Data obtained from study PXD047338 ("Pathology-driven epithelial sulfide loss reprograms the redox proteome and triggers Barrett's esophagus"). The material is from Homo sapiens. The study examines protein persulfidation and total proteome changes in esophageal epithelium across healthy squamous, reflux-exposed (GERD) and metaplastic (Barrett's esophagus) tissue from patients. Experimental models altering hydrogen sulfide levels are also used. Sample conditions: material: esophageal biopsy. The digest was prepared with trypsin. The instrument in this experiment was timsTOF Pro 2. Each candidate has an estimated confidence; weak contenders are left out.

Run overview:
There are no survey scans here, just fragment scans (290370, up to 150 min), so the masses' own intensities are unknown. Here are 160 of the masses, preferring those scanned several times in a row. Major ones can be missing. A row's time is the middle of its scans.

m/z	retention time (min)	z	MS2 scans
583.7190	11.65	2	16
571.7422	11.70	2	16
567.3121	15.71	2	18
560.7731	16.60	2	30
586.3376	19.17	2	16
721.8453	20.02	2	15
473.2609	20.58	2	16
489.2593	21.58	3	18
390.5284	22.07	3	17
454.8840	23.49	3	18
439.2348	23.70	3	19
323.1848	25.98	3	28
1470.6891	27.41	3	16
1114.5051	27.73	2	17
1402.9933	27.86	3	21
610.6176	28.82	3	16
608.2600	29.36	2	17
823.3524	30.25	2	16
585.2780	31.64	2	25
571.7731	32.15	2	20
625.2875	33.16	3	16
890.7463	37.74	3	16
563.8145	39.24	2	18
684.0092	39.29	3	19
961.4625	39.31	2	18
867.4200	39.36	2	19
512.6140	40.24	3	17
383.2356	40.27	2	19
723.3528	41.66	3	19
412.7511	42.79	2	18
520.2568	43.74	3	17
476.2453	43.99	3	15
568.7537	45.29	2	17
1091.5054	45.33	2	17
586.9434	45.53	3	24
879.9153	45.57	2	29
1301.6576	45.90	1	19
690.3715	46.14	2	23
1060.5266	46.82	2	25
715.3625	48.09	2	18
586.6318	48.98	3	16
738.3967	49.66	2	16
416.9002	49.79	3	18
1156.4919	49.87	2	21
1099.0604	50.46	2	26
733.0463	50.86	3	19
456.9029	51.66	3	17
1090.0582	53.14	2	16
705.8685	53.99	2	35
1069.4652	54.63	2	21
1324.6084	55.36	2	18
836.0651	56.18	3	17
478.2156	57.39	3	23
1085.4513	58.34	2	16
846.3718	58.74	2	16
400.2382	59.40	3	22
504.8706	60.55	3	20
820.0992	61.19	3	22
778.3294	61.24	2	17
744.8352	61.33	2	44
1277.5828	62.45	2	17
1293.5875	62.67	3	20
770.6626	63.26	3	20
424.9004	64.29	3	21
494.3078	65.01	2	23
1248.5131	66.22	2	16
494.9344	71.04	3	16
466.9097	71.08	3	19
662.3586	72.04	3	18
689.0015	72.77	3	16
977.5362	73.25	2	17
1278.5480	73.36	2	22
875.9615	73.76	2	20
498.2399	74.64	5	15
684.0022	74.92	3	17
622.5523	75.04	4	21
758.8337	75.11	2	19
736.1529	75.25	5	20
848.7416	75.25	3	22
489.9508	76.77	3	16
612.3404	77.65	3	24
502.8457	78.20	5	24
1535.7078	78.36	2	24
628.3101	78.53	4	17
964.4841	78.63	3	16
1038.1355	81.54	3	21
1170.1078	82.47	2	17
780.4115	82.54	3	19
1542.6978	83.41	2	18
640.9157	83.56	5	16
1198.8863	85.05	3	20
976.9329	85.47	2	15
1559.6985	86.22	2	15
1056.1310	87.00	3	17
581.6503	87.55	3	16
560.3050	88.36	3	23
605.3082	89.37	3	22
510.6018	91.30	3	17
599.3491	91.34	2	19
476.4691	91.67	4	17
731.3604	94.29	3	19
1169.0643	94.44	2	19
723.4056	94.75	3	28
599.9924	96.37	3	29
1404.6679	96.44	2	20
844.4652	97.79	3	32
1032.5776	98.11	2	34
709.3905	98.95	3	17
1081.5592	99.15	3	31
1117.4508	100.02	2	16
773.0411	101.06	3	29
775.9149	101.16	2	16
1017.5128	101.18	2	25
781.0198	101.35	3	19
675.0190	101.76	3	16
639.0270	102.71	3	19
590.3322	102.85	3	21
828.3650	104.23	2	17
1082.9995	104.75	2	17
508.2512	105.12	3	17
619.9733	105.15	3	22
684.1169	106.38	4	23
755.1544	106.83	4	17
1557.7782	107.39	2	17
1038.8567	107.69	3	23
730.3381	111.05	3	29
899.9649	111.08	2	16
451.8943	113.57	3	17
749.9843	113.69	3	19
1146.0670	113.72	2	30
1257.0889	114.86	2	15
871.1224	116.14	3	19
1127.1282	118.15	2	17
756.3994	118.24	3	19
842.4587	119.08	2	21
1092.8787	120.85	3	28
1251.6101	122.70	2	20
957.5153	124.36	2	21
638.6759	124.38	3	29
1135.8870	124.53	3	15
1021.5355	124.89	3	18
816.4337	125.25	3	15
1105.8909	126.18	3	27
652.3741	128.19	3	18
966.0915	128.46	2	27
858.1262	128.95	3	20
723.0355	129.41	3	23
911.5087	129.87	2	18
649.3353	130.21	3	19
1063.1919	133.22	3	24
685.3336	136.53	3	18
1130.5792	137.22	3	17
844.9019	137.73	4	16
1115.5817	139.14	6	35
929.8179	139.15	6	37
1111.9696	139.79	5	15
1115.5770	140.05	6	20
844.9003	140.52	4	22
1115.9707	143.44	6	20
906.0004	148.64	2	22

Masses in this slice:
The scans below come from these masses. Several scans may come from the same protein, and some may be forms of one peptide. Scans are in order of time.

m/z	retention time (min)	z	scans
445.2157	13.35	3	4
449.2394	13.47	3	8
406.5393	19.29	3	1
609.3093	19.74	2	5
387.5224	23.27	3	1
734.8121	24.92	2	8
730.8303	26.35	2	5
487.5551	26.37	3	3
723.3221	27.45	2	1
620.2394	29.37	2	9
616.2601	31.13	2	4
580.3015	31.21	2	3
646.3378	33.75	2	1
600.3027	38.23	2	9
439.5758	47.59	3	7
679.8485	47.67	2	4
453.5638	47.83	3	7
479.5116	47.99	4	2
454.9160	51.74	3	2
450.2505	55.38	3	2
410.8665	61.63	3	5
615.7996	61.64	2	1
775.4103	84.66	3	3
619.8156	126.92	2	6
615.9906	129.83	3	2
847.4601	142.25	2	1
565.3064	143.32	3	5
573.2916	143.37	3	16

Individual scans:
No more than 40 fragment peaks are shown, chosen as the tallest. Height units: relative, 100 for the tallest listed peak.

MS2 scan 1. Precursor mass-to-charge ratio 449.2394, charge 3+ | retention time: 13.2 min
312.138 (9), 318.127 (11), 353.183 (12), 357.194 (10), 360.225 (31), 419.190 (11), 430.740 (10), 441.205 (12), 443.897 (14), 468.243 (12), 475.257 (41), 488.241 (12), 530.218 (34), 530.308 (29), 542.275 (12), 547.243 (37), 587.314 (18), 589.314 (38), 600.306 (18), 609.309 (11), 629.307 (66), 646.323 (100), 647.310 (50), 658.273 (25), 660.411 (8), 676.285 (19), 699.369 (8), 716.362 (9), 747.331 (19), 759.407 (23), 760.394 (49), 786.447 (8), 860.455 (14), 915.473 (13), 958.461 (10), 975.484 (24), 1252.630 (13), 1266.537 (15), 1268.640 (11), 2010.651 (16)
Peptide candidates:
- KQ[Deamidated]LDTLGNDKGR (fairly confident, 95%)
Peak annotations: y8++ = 430.740; b4-H2O = 468.243; y4 = 475.257; y9++ = 488.241; b5 = 587.314; y5 = 589.314; y11-H2O++ = 600.306; y11++ = 609.309; y6-NH3 = 629.307; y6 = 646.323; y7 = 759.407; y8 = 860.455; y9-NH3 = 958.461; y9 = 975.484

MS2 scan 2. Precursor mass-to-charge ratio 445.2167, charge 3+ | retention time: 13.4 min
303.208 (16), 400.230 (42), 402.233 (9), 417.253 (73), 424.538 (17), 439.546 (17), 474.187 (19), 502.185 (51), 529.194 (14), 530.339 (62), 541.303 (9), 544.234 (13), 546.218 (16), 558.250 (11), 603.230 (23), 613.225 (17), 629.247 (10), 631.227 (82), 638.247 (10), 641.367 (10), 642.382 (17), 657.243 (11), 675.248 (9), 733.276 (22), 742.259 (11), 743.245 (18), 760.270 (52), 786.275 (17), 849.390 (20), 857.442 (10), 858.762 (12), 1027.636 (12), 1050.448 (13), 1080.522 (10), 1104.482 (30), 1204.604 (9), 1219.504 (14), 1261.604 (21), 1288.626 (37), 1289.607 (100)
Peptide candidates:
- TKYEEEINKR and an aluminium ion in place of three protons (+23.958 Da), position not fixed by the fragments (fairly confident, 90%)
Peak annotations: y2 = 303.208; y3-NH3 = 400.230; y3 = 417.253; p-NH3+++ = 439.546; y4 = 530.339; y8-NH3++ = 544.234; y5-H2O = 641.367; b5-H2O = 657.243; b5 = 675.248; b6-H2O = 786.275; y8 = 1104.482

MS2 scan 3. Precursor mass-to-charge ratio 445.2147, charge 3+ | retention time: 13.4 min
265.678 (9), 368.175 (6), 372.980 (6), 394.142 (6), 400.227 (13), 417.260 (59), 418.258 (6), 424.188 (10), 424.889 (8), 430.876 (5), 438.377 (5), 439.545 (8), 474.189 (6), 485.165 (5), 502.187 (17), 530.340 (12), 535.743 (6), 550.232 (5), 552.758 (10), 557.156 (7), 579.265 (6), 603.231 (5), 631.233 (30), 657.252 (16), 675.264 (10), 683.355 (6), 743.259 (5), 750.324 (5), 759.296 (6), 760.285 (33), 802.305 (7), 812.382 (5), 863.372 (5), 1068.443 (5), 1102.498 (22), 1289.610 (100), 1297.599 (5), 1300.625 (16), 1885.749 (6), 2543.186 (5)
Same precursor as scan 2 and at about the same time. The peaks in common include that scan's b5, y3 and y4.
Peptide candidates:
- TKYEEEINKR with an aluminium ion in place of three protons (+23.958 Da) (unlocalised) (fairly confident, 90%)
Peak annotations: y4++ = 265.678; b6-NH3++ = 394.142; y3-NH3 = 400.227; y3 = 417.260; p-NH3+++ = 439.545; y4 = 530.340; y8++ = 552.758; b5-H2O = 657.252; b5 = 675.264; y6 = 812.382

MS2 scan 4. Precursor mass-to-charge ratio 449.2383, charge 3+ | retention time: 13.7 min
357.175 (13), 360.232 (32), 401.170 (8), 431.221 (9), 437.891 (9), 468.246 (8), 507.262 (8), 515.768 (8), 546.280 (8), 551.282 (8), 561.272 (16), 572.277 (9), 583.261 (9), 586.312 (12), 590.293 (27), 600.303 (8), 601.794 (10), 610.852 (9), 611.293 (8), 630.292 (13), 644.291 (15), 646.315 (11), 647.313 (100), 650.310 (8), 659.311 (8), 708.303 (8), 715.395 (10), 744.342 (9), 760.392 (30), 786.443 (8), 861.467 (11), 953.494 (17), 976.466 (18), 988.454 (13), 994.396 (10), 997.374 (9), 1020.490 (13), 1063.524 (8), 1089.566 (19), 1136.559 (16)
Peptide candidates:
- KQLDTLGN[Deamidated]DKGR (fairly confident, 90%)
Peak annotations: internal QLD = 357.175; y3 = 360.232; y8++ = 431.221; b4-NH3 = 468.246; y5-H2O = 572.277; b5 = 586.312; y5 = 590.293; y11-H2O++ = 600.303; y6-NH3 = 630.292; y6 = 647.313; y7 = 760.392; y9 = 976.466; y10 = 1089.566

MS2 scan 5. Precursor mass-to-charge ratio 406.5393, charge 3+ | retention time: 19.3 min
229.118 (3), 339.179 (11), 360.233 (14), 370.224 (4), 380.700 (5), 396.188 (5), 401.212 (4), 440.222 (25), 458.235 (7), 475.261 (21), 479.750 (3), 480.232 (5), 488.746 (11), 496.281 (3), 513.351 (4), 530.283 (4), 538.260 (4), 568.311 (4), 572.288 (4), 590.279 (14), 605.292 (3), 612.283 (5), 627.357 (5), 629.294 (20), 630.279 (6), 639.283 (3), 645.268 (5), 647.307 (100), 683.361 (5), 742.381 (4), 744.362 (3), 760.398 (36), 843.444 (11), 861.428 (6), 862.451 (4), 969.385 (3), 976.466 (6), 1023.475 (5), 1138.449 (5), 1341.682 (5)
Relative to scan 4, this peptide measures about 128.10 Da lighter. The peaks in common include scan 4's y3, y5, y6, y7 and y9.
Peptide candidates:
- QLDTLGN[Deamidated]DKGR (confident, 99%)
Peak annotations: internal LD = 229.118; y3 = 360.233; y7++ = 380.700; b4-H2O = 440.222; y4-NH3 = 458.235; y4 = 475.261; y9-NH3++ = 480.232; y9++ = 488.746; y5-H2O = 572.288; y5 = 590.279; y6-H2O = 629.294; y6-NH3 = 630.279; y6 = 647.307; y7-H2O = 742.381; y7 = 760.398; y8-H2O = 843.444; y8 = 861.428; y9 = 976.466

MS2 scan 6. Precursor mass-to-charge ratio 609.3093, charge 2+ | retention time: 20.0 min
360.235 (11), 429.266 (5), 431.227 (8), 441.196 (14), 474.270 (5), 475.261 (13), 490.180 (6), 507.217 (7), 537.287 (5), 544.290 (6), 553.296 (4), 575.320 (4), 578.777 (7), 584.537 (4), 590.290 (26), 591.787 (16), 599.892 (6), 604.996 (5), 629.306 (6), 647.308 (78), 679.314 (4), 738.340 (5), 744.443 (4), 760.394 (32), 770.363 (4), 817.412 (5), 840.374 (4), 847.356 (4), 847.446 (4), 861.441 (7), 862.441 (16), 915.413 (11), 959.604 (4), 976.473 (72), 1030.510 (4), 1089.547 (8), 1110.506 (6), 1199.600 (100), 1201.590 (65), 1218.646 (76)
Same neutral mass as scan 5, in a different charge state. Shared peaks include that scan's y3, y4, y5, y6, y7, y8 and y9.
Peptide candidates:
- QLDTLGN[Deamidated]DKGR (confident, 99%)
Peak annotations: y3 = 360.235; y8++ = 431.227; b4-NH3 = 441.196; y4 = 475.261; b5-H2O = 553.296; y5 = 590.290; y6-H2O = 629.306; y6 = 647.308; y7 = 760.394; b8-H2O = 840.374; y8 = 861.441; y9 = 976.473; y10 = 1089.547

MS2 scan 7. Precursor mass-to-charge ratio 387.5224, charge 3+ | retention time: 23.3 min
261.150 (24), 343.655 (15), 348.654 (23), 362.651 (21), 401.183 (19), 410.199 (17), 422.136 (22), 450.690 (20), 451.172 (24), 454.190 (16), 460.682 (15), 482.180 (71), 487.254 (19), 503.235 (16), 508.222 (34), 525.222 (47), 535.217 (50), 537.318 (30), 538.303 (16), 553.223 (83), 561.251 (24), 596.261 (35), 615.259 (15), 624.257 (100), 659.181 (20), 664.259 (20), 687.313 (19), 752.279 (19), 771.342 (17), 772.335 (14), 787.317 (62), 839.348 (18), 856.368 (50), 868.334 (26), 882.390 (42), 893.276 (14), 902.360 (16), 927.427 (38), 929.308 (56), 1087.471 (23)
Peptide candidates: unknown

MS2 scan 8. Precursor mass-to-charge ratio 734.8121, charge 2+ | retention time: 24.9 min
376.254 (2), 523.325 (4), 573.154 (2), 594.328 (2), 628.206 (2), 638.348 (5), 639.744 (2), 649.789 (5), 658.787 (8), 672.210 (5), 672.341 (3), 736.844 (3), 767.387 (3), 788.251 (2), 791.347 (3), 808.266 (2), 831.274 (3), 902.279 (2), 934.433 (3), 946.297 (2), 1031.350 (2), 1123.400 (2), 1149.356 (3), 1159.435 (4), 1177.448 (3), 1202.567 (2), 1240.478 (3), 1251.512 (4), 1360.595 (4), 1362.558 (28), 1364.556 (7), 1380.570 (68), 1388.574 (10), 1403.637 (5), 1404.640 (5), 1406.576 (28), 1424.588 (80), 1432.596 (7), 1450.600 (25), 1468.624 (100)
Peptide candidates:
- TM[Oxidation]QDSVEDFKTK plus an aluminium ion in place of three protons (+23.958 Da), site not determined (tentative, 40%)
- something else (tentative, 60%)
Peak annotations: y3 = 376.254; y4 = 523.325; y5 = 638.348; y6 = 791.347; b7 = 831.274; b8 = 946.297; p = 1468.624

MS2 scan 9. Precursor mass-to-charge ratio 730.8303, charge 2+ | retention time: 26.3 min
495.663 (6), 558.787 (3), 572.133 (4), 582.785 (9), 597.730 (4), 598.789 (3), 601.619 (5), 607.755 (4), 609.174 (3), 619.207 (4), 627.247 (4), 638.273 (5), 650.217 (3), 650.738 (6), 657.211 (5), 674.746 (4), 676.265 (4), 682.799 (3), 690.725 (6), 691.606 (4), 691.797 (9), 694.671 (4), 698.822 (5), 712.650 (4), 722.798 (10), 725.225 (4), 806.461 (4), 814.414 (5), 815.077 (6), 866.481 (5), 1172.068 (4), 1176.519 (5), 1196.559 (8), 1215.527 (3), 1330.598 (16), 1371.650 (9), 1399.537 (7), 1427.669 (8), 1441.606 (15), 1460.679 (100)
Peptide candidates: unknown

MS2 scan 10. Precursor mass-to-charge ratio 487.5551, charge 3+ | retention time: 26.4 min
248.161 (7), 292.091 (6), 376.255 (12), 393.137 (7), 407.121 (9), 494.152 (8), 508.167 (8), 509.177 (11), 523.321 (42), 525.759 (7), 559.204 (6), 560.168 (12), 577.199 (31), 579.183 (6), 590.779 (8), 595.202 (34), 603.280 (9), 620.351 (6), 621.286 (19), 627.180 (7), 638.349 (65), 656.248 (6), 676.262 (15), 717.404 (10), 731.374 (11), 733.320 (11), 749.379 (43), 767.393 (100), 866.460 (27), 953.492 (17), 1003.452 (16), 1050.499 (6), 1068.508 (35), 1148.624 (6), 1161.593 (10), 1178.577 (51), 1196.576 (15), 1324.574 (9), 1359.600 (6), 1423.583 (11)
Peptide candidates:
- TM[Dioxidation]QDSVEDFKTK (fairly confident, 85%)
- something else (doubtful, 15%)
Peak annotations: y2 = 248.161; y3 = 376.255; b3 = 393.137; internal M[Dioxidation]QD = 407.121; internal M[Dioxidation]QDS = 494.152; b4 = 508.167; y4 = 523.321; y9-H2O++ = 525.759; b5-H2O = 577.199; b5 = 595.202; y5 = 638.349; b6-H2O = 676.262; y6-H2O = 749.379; y6 = 767.393; y7 = 866.460; y8 = 953.492; y9-H2O = 1050.499; y9 = 1068.508; y10-H2O = 1178.577; y10 = 1196.576; y11 = 1359.600

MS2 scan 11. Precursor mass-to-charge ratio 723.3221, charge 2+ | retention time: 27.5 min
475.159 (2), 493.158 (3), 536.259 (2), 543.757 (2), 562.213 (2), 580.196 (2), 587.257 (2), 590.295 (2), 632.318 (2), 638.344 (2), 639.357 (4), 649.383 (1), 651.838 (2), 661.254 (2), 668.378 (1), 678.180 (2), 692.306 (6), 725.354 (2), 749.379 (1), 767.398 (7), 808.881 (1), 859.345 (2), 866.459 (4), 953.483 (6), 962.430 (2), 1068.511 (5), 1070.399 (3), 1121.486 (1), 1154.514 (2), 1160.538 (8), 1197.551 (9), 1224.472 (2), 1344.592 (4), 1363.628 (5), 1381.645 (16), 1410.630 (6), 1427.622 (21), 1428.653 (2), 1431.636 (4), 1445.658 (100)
Compared with scan 10, this peptide measures about 15.01 Da lighter. Shared peaks include scan 10's y5, y6, y7, y8 and y9. Shifted by that mass: scan 10's b4 to 493.158, b5 to 580.196, y11 to 1344.592.
Peptide candidates:
- TM[Oxidation]Q[Deamidated]DSVEDFKTK (confident, 99%)
Peak annotations: b4 = 493.158; b5 = 580.196; y5 = 638.344; b6-H2O = 661.254; y6-H2O = 749.379; y6 = 767.398; y7 = 866.459; y8 = 953.483; y9 = 1068.511; b9 = 1070.399; y10 = 1197.551; y11 = 1344.592

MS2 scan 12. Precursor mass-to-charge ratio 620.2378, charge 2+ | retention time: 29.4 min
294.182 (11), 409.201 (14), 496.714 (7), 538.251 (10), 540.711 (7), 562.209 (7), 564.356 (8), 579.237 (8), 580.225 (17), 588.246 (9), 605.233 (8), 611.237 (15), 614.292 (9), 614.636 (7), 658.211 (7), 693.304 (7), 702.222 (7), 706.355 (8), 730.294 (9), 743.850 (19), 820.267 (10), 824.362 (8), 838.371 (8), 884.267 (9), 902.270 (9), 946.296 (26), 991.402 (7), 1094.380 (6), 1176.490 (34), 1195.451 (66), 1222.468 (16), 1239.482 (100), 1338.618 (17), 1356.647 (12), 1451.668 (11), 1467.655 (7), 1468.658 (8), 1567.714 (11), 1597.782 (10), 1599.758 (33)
Peptide candidates:
- TM[Oxidation]QDSVEDFK, carrying an aluminium ion in place of three protons (+23.958 Da) at an undetermined site (tentative, 40%)
- something else (tentative, 60%)
Peak annotations: y2 = 294.182; y3 = 409.201; y4 = 562.209; p-CH4SO++ = 588.246; p-H2O++ = 611.237; y6-H2O = 730.294; b8 = 946.296; y8 = 991.402; p = 1239.482

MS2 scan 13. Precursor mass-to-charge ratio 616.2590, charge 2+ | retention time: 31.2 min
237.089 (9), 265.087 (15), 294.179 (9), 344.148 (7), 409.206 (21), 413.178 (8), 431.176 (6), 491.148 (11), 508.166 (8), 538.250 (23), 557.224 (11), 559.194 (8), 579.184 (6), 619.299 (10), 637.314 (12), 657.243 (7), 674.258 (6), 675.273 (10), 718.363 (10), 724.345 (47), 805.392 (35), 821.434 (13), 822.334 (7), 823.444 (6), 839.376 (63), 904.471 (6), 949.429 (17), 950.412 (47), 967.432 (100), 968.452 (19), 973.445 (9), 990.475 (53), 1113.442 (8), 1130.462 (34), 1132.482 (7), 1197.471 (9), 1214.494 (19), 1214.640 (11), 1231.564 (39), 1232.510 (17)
Relative to scan 10, the neutral mass is about 229.14 Da lighter. The peaks in common include that scan's b4. Moved by the same mass: that scan's y4 to 294.179 (y2 here), y5 to 409.206 (y3 here), y6 to 538.250 (y4 here), y7 to 637.314 (y5 here), y8 to 724.345 (y6 here).
Peptide candidates:
- TM[Dioxidation]QDSVEDFK (fairly confident, 90%)
Peak annotations: a2 = 237.089; b2 = 265.087; y2 = 294.179; y3 = 409.206; internal DSVE = 431.176; b4-NH3 = 491.148; b4 = 508.166; y4 = 538.250; y9-NH3++ = 557.224; y5-H2O = 619.299; y5 = 637.314; y6 = 724.345; y7-NH3 = 822.334; y7 = 839.376; y8-H2O = 949.429; y8-NH3 = 950.412; y8 = 967.432; y9-NH3 = 1113.442; y9 = 1130.462

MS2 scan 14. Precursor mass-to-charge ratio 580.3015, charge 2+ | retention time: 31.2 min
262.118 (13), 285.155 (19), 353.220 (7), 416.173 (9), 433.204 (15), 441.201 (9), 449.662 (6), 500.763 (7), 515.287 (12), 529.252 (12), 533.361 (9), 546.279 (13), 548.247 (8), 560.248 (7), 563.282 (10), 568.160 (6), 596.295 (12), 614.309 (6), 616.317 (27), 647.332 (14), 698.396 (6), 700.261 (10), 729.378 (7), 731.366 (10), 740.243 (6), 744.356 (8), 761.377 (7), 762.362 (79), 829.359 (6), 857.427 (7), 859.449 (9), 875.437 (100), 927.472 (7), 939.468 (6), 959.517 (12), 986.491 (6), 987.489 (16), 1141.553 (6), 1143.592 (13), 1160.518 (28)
Peptide candidates:
- K[Formyl]QLDTLGNDK (fairly confident, 90%)
Peak annotations: b2 = 285.155; y4-NH3 = 416.173; y4 = 433.204; y5-NH3 = 529.252; y5 = 546.279; b5-H2O = 596.295; b5 = 614.309; y6 = 647.332; y7-H2O = 744.356; y7 = 762.362; y8-H2O = 857.427; y8 = 875.437; y9-NH3 = 986.491

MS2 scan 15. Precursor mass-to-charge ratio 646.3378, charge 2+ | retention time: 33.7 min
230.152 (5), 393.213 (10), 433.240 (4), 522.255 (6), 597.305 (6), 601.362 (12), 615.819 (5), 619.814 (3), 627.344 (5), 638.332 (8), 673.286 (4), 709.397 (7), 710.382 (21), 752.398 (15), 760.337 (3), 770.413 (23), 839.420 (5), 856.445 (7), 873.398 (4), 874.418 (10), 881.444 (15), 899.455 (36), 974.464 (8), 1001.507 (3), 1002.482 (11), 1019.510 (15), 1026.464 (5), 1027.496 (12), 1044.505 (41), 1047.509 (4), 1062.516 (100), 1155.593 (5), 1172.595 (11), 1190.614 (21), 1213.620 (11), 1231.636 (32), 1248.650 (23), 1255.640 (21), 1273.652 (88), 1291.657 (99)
Peptide candidates:
- TKYEE[Dehydrated]EINKR (doubtful, 20%)
- TKYEEE[Dehydrated]INKR (doubtful, 20%)
- something else (tentative, 60%)
The site of the modification is ambiguous.
Peak annotations for the first candidate: b2 = 230.152; b3 = 393.213; b4 = 522.255; y6-H2O = 752.398; y6 = 770.413; y7-H2O = 881.444; y7 = 899.455; y8-H2O = 1044.505; y8 = 1062.516; y9-H2O = 1172.595; y9 = 1190.614; p = 1291.657

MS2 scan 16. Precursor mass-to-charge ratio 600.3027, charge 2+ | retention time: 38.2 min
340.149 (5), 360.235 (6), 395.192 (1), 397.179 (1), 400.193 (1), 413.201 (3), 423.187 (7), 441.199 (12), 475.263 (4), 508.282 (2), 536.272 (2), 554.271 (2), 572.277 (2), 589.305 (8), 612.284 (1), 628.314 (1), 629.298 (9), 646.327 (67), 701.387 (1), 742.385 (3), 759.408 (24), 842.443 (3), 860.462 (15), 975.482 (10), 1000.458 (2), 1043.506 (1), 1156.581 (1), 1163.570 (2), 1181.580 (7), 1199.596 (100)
Relative to scan 1, this peptide measures about 146.11 Da lighter. The peaks in common include scan 1's y4, y5, y6, y7, y8 and y9. Shifted by that mass: scan 1's b5 to 441.199 (b4 here).
Peptide candidates:
- [Gln->pyro-Glu]-QLDTLGNDKGR (confident, 99%)
Peak annotations: b3 = 340.149; y3 = 360.235; a4 = 413.201; b4-H2O = 423.187; b4 = 441.199; y4 = 475.263; b5-H2O = 536.272; b5 = 554.271; y5-NH3 = 572.277; y5 = 589.305; y6-H2O = 628.314; y6-NH3 = 629.298; y6 = 646.327; y7-NH3 = 742.385; y7 = 759.408; y8-H2O = 842.443; y8 = 860.462; y9 = 975.482; p = 1199.596

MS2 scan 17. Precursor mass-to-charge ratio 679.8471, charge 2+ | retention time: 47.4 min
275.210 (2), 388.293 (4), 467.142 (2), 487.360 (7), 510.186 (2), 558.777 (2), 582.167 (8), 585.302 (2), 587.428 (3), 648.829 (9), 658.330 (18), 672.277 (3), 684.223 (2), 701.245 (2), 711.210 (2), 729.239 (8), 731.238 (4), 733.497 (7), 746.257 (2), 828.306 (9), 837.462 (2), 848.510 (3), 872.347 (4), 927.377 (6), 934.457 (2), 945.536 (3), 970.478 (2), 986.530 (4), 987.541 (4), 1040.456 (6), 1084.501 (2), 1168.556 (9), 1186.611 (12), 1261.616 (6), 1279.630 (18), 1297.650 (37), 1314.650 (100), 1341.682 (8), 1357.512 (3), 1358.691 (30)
Peptide candidates:
- TAAENDFVVLKK with an aluminium ion in place of three protons (+23.958 Da); the site is not settled (tentative, 40%)
- something else (tentative, 60%)
Peak annotations: y2 = 275.210; y3 = 388.293; y4 = 487.360; y10-NH3++ = 585.302; y6 = 733.497; y7 = 848.510; b8 = 872.347; y8-NH3 = 945.536; b10 = 1084.501; y10 = 1186.611; p = 1358.691

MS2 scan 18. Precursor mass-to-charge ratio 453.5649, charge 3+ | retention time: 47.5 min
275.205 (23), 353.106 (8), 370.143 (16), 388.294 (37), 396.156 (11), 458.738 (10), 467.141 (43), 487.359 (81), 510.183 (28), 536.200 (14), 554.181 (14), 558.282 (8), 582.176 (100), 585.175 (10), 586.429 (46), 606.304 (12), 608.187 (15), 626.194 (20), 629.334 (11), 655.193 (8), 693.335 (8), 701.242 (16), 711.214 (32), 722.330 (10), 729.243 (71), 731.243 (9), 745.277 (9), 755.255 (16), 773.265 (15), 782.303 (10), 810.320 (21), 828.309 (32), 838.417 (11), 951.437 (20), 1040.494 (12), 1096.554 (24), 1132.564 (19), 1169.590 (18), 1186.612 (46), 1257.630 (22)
Peptide candidates:
- TAAENDFVVLKK + an aluminium ion in place of three protons (+23.958 Da) (site open) (fairly confident, 90%)
Peak annotations: y2 = 275.205; y3 = 388.294; y4 = 487.359; y9++ = 558.282; y5 = 586.429; b6-H2O = 608.187; b6 = 626.194; y11++ = 629.334; b7-H2O = 755.255; b7 = 773.265; y10-NH3 = 1169.590; y10 = 1186.612; y11 = 1257.630

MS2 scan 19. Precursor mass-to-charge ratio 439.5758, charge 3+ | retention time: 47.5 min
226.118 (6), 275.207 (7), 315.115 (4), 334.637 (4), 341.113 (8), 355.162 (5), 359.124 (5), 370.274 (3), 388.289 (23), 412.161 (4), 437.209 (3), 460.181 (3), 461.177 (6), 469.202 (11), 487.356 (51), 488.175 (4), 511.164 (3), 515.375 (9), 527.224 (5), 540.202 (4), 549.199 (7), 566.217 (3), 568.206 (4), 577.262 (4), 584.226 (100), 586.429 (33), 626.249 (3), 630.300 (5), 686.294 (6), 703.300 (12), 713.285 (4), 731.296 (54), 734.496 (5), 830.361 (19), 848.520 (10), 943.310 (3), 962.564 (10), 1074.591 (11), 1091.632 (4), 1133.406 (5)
Compared with scan 18, this peptide measures about 41.97 Da lighter. Shared peaks include scan 18's y2, y3, y4 and y5. Moved by the same mass: scan 18's b6 to 584.226, b7 to 731.296.
Peptide candidates:
- T[Dehydrated]AAENDFVVLKK (leaning, 75%)
- TAAE[Dehydrated]NDFVVLKK (doubtful, 10%)
- something else (doubtful, 15%)
The site of the modification is ambiguous.
Peak annotations for the first candidate: b3 = 226.118; y2 = 275.207; b4 = 355.162; y3 = 388.289; b5 = 469.202; y4 = 487.356; b6-H2O = 566.217; b6 = 584.226; y5 = 586.429; a7 = 703.300; b7-H2O = 713.285; b7 = 731.296; b8 = 830.361; y7 = 848.520; y8 = 962.564; y9-NH3 = 1074.591

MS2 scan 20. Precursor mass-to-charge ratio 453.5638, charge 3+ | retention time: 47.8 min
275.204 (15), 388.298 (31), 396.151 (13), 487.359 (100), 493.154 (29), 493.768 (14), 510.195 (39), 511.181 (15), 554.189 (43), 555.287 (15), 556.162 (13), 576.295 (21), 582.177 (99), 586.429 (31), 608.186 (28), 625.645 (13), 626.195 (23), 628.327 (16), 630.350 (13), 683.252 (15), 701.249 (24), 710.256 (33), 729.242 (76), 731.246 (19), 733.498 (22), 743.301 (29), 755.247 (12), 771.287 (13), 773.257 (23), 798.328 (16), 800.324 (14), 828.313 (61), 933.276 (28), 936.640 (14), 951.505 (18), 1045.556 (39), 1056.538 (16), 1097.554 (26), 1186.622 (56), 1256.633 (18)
Same precursor as scan 18 and at about the same time. A modification may sit on another residue here, which would move the fragments between the two sites. Shared peaks include scan 18's b6, b7, y2, y3, y4, y5 and y10.
Peptide candidates:
- TAAENDFVVLKK + an aluminium ion in place of three protons (+23.958 Da) (site open) (fairly confident, 90%)
Peak annotations: y2 = 275.204; y3 = 388.298; y4 = 487.359; y8++ = 493.768; y5 = 586.429; b6-H2O = 608.186; b6 = 626.195; y6 = 733.498; b7-H2O = 755.247; b7 = 773.257; y9-H2O = 1097.554; y10 = 1186.622

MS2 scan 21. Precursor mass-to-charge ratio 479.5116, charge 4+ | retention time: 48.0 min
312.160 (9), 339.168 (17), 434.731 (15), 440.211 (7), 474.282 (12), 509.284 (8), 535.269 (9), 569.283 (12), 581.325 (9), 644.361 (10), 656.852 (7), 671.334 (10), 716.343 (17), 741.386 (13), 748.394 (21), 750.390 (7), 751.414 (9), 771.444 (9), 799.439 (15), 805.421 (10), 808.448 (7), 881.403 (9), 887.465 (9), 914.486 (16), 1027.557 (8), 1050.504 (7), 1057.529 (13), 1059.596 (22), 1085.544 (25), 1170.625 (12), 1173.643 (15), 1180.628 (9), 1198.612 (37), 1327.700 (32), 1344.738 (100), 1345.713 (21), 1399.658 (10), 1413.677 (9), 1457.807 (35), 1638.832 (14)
Peptide candidates:
- QLDTLGNDKGRLQSELK (fairly confident, 90%)
Peak annotations: b3-H2O = 339.168; b4-H2O = 440.211; y11++ = 644.361; a11 = 1170.625; y10 = 1173.643; b11-H2O = 1180.628; b11 = 1198.612; y12-NH3 = 1327.700; y12 = 1344.738; y13 = 1457.807; b15-NH3 = 1638.832

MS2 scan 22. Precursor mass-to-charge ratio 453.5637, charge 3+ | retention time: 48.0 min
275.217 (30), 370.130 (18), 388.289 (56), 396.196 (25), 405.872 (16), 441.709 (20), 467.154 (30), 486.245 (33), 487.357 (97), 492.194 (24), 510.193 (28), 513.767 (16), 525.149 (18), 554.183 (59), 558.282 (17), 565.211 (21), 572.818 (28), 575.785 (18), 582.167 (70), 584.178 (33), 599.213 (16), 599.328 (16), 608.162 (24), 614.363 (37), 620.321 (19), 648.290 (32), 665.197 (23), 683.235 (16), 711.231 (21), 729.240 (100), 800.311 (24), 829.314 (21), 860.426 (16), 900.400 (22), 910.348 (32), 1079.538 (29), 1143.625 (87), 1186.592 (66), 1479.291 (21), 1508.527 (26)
Peptide candidates:
- TAAENDFVVLKK with an aluminium ion in place of three protons (+23.958 Da); the site is not settled (doubtful, 35%)
- something else (leaning, 65%)
Peak annotations: y3 = 388.289; y4 = 487.357; y9++ = 558.282; y11-H2O++ = 620.321; y10 = 1186.592

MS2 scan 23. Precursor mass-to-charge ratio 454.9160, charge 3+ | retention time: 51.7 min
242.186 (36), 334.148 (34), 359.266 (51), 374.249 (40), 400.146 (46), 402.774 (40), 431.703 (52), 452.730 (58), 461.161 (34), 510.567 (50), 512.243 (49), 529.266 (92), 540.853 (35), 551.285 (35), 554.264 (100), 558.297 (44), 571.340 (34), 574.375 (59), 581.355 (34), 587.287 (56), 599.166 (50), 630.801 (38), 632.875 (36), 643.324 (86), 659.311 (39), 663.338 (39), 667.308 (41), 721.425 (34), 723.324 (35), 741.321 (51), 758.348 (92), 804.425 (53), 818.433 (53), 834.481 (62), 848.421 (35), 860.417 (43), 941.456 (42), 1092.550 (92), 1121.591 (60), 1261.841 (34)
Peptide candidates:
- RTAAENDFVVLK (fairly confident, 90%)
Peak annotations: y2-H2O = 242.186; y3 = 359.266; b5-NH3 = 512.243; b5 = 529.266; b6 = 643.324; b7-NH3 = 741.321; b7 = 758.348; y7 = 834.481

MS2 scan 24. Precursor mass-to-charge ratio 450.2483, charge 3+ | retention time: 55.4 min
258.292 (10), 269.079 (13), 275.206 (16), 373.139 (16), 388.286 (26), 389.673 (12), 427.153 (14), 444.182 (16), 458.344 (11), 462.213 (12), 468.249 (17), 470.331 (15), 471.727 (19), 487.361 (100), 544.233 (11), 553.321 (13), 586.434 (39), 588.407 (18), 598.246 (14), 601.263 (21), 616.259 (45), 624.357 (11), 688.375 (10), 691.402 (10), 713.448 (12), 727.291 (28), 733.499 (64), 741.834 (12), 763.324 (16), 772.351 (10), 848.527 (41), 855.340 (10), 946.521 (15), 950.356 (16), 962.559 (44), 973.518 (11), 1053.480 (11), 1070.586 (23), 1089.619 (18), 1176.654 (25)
Against scan 20, this peptide measures about 9.95 Da lighter. Shared peaks include that scan's y2, y4, y5 and y6. Shifted by that mass: that scan's b6 to 616.259, b7 to 763.324, y10 to 1176.654.
Peptide candidates:
- TAAE[Methyl]NDFVVLKK (fairly confident, 90%)
Peak annotations: y2 = 275.206; internal E[Methyl]ND = 373.139; y3 = 388.286; y4-NH3 = 470.331; y4 = 487.361; y9++ = 553.321; y5 = 586.434; b6-H2O = 598.246; b6 = 616.259; y11++ = 624.357; y6 = 733.499; b7 = 763.324; y7 = 848.527; y8 = 962.559; y10 = 1176.654

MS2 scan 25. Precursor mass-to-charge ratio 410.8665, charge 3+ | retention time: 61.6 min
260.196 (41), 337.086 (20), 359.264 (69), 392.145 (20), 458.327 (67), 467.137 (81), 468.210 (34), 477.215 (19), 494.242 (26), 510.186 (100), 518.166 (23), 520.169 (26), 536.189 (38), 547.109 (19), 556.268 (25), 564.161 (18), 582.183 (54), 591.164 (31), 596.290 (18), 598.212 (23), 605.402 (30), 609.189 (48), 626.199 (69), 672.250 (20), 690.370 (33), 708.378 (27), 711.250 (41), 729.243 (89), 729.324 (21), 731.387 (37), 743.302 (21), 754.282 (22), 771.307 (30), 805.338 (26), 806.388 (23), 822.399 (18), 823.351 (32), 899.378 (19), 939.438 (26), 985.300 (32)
Against scan 20, the neutral mass is about 128.09 Da lighter. Shared peaks include that scan's b6. Shifted by that mass: scan 20's y4 to 359.264 (y3 here), y5 to 458.327 (y4 here), y6 to 605.402 (y5 here).
Peptide candidates:
- TAAENDFVVLK with an aluminium ion in place of three protons (+23.958 Da); the site is not settled (fairly confident, 90%)
Peak annotations: y2 = 260.196; y3 = 359.264; y4 = 458.327; y8++ = 494.242; y10-H2O++ = 556.268; y5 = 605.402; b6 = 626.199

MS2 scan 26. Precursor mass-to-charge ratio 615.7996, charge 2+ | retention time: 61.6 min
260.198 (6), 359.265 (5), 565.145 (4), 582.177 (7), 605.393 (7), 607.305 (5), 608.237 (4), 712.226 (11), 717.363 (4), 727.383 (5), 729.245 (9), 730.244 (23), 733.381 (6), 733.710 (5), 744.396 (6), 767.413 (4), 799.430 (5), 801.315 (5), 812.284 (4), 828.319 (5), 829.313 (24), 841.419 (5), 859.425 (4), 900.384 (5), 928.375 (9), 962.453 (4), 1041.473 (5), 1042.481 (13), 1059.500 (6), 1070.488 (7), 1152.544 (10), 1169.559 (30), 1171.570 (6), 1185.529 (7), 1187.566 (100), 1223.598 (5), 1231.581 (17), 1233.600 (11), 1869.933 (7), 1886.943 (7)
Peptide candidates:
- TAAENDFVVLK + an aluminium ion in place of three protons (+23.958 Da) (site open) (tentative, 40%)
- something else (tentative, 60%)
Peak annotations: y2 = 260.198; y3 = 359.265; y5 = 605.393; y6 = 744.396; y7-NH3 = 841.419; y9-NH3 = 1041.473

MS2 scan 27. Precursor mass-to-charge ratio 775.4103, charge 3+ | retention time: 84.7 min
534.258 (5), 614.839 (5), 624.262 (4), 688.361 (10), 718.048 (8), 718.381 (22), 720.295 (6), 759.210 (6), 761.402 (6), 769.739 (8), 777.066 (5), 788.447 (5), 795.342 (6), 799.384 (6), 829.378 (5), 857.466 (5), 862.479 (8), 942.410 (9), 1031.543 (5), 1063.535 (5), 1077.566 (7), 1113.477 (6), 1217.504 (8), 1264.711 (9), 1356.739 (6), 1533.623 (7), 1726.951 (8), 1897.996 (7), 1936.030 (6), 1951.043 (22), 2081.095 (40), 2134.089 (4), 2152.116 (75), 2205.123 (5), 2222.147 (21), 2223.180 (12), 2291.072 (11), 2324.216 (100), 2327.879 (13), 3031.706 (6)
Peptide candidates:
- TAAENDFVVLKKDVDAAYLNK (fairly confident, 90%)
Peak annotations: y19+++ = 718.048; p-NH3+++ = 769.739; y14++ = 788.447; y11 = 1264.711; y18 = 2081.095; y19-H2O = 2134.089; y19 = 2152.116; y20-H2O = 2205.123; y20 = 2223.180; p = 2324.216

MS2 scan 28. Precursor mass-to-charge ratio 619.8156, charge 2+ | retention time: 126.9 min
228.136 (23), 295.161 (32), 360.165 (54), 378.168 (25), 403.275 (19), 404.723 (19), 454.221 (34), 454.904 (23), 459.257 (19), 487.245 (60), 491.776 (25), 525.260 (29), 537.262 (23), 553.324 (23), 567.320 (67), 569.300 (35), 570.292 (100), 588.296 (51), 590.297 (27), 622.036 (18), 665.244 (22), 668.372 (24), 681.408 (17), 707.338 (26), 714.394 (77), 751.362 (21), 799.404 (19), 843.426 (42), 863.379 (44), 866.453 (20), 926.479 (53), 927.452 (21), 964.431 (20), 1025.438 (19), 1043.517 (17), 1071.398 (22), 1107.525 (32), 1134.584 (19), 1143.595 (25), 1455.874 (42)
Peptide candidates:
- NLEPLFETYL (confident, 99%)
Peak annotations: b2 = 228.136; y2 = 295.161; internal FET = 378.168; b4 = 454.221; y4 = 525.260; b5 = 567.320; b6 = 714.394; b7 = 843.426; b8-H2O = 926.479; b8-NH3 = 927.452; b9 = 1107.525

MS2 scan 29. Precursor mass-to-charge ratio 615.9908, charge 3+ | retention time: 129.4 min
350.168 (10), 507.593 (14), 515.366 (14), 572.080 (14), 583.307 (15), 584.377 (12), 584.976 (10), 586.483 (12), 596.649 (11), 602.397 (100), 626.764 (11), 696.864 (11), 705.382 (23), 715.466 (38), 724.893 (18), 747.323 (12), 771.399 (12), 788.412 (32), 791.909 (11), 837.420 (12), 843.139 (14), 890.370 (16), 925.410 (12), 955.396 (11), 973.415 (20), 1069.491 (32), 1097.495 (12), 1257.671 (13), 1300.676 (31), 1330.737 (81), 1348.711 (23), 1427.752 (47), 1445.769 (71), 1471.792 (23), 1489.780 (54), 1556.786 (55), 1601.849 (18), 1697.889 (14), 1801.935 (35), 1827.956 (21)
Peptide candidates:
- NLEPLFETYLSVLRK with an aluminium ion in place of three protons (+23.958 Da) (unlocalised) (tentative, 40%)
- something else (tentative, 60%)
Peak annotations: y4 = 515.366; y5-H2O = 584.377; y5 = 602.397; y11++ = 696.864; y12-H2O = 1471.792; y12 = 1489.780

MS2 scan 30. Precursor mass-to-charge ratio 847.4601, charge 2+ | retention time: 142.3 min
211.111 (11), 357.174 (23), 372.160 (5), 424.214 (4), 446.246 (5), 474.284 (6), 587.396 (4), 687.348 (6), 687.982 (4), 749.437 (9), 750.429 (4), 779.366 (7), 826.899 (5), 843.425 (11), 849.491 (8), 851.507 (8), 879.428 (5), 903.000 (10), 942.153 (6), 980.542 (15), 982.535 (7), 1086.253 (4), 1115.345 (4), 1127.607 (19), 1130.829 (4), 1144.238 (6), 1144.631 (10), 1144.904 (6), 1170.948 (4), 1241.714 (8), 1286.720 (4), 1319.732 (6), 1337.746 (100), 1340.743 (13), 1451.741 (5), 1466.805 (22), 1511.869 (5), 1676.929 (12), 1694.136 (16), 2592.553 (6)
Peptide candidates:
- NLEPLFETYLSVLR (fairly confident, 90%)
Peak annotations: b2-NH3 = 211.111; b3 = 357.174; y5 = 587.396; b7 = 843.425; y7 = 851.507; y8 = 980.542; y9 = 1127.607; y11-H2O = 1319.732; y11 = 1337.746; y12 = 1466.805

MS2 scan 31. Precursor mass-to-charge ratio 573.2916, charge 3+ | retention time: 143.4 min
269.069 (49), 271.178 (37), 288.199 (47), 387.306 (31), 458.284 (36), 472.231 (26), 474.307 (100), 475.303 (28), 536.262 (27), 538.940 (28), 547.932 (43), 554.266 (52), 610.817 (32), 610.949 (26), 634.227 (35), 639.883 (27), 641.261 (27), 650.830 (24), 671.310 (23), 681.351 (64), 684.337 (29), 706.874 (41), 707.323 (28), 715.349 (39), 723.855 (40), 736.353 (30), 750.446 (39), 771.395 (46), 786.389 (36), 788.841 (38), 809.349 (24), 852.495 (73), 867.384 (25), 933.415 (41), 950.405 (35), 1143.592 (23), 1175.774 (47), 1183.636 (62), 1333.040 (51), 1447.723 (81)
Peptide candidates:
- NLEPLFETYLSVLR and an aluminium ion in place of three protons (+23.958 Da), position not fixed by the fragments (tentative, 40%)
- something else (tentative, 60%)
Peak annotations: y2-NH3 = 271.178; y2 = 288.199; y4 = 474.307; y11++ = 681.351; y6 = 750.446; b7 = 867.384; b8-H2O = 950.405

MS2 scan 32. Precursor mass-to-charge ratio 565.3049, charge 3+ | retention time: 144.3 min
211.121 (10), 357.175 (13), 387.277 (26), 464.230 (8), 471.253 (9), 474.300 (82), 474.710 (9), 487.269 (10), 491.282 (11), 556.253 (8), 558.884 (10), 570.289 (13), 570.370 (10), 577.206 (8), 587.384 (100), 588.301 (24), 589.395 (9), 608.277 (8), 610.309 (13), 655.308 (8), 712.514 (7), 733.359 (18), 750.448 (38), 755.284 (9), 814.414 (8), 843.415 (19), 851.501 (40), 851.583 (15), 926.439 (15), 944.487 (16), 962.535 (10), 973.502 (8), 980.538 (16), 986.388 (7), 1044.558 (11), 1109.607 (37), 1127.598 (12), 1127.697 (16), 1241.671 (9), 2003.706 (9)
The same neutral mass as scan 30, at another charge, but 2 min later. The peaks in common include that scan's b3, b7, y5, y7, y8 and y9.
Peptide candidates:
- NLEPLFETYLSVLR (confident, 99%)
Peak annotations: b3 = 357.175; y3 = 387.277; y4 = 474.300; y5-NH3 = 570.370; y5 = 587.384; internal PLFET = 588.301; y6 = 750.448; b7 = 843.415; y7 = 851.501; b8 = 944.487; y8-H2O = 962.535; y8 = 980.538; y9-H2O = 1109.607; y9 = 1127.598

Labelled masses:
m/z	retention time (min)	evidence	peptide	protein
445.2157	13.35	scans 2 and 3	TKYEEEINKR with an aluminium ion in place of three protons (+23.958 Da) (unlocalised)	KRT4 (or a close relative), a contaminant
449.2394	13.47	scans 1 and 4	KQ[Deamidated]LDTLGNDKGR	KRT4 (or a close relative), a contaminant
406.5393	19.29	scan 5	QLDTLGN[Deamidated]DKGR	KRT4 (or a close relative), a contaminant
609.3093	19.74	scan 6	QLDTLGN[Deamidated]DKGR	KRT4 (or a close relative), a contaminant
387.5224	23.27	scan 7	unknown	-
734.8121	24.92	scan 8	TM[Oxidation]QDSVEDFKTK with an aluminium ion in place of three protons (+23.958 Da); the site is not settled (only a guess)	KRT4 (or a close relative), a contaminant, if the peptide is right
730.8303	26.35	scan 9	unknown	-
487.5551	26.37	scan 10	TM[Dioxidation]QDSVEDFKTK	KRT4 (or a close relative), a contaminant
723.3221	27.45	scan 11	TM[Oxidation]Q[Deamidated]DSVEDFKTK	KRT4 (or a close relative), a contaminant
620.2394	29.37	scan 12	TM[Oxidation]QDSVEDFK with an aluminium ion in place of three protons (+23.958 Da); the site is not settled (only a guess)	KRT4 (or a close relative), a contaminant, if the peptide is right
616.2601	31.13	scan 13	TM[Dioxidation]QDSVEDFK	KRT4 (or a close relative), a contaminant
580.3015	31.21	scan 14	K[Formyl]QLDTLGNDK	KRT4 (or a close relative), a contaminant
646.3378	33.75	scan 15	TKYEE[Dehydrated]EINKR (only a guess)	KRT4 (or a close relative), a contaminant, if the peptide is right
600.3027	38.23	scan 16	[Gln->pyro-Glu]-QLDTLGNDKGR	KRT4 (or a close relative), a contaminant
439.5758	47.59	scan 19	T[Dehydrated]AAENDFVVLKK (site uncertain)	KRT4 (or a close relative), a contaminant
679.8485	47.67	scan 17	TAAENDFVVLKK and an aluminium ion in place of three protons (+23.958 Da), position not fixed by the fragments (only a guess)	KRT4 (or a close relative), a contaminant, if the peptide is right
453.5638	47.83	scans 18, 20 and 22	TAAENDFVVLKK + an aluminium ion in place of three protons (+23.958 Da) (site open)	KRT4 (or a close relative), a contaminant
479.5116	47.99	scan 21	QLDTLGNDKGRLQSELK	KRT4 (or a close relative), a contaminant
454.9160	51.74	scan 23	RTAAENDFVVLK	KRT4 (or a close relative), a contaminant
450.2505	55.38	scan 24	TAAE[Methyl]NDFVVLKK	KRT4 (or a close relative), a contaminant
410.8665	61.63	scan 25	TAAENDFVVLK plus an aluminium ion in place of three protons (+23.958 Da), site not determined	KRT4 (or a close relative), a contaminant
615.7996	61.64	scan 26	TAAENDFVVLK plus an aluminium ion in place of three protons (+23.958 Da), site not determined (only a guess)	KRT4 (or a close relative), a contaminant, if the peptide is right
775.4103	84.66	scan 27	TAAENDFVVLKKDVDAAYLNK	KRT4 (or a close relative), a contaminant
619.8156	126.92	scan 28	NLEPLFETYL	KRT4 (or a close relative), a contaminant
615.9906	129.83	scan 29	NLEPLFETYLSVLRK plus an aluminium ion in place of three protons (+23.958 Da), site not determined (only a guess)	KRT4 (or a close relative), a contaminant, if the peptide is right
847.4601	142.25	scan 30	NLEPLFETYLSVLR	KRT4 (or a close relative), a contaminant
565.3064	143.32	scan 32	NLEPLFETYLSVLR	KRT4 (or a close relative), a contaminant
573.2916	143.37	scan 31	NLEPLFETYLSVLR, carrying an aluminium ion in place of three protons (+23.958 Da) at an undetermined site (only a guess)	KRT4 (or a close relative), a contaminant, if the peptide is right

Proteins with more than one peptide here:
- Scans 1, 2, 3, 4, 5, 6, 10, 11, 13, 14, 16, 18, 19, 20, 21, 23, 24, 25, 27, 28, 30 and 32: 13 peptides of Keratin, type II cytoskeletal 4 (KRT4, P19013), a common contaminant. These scans cover residues 183-255 of its 520 residues. Scans 8, 12, 15, 17, 22, 26, 29 and 31 may belong here too.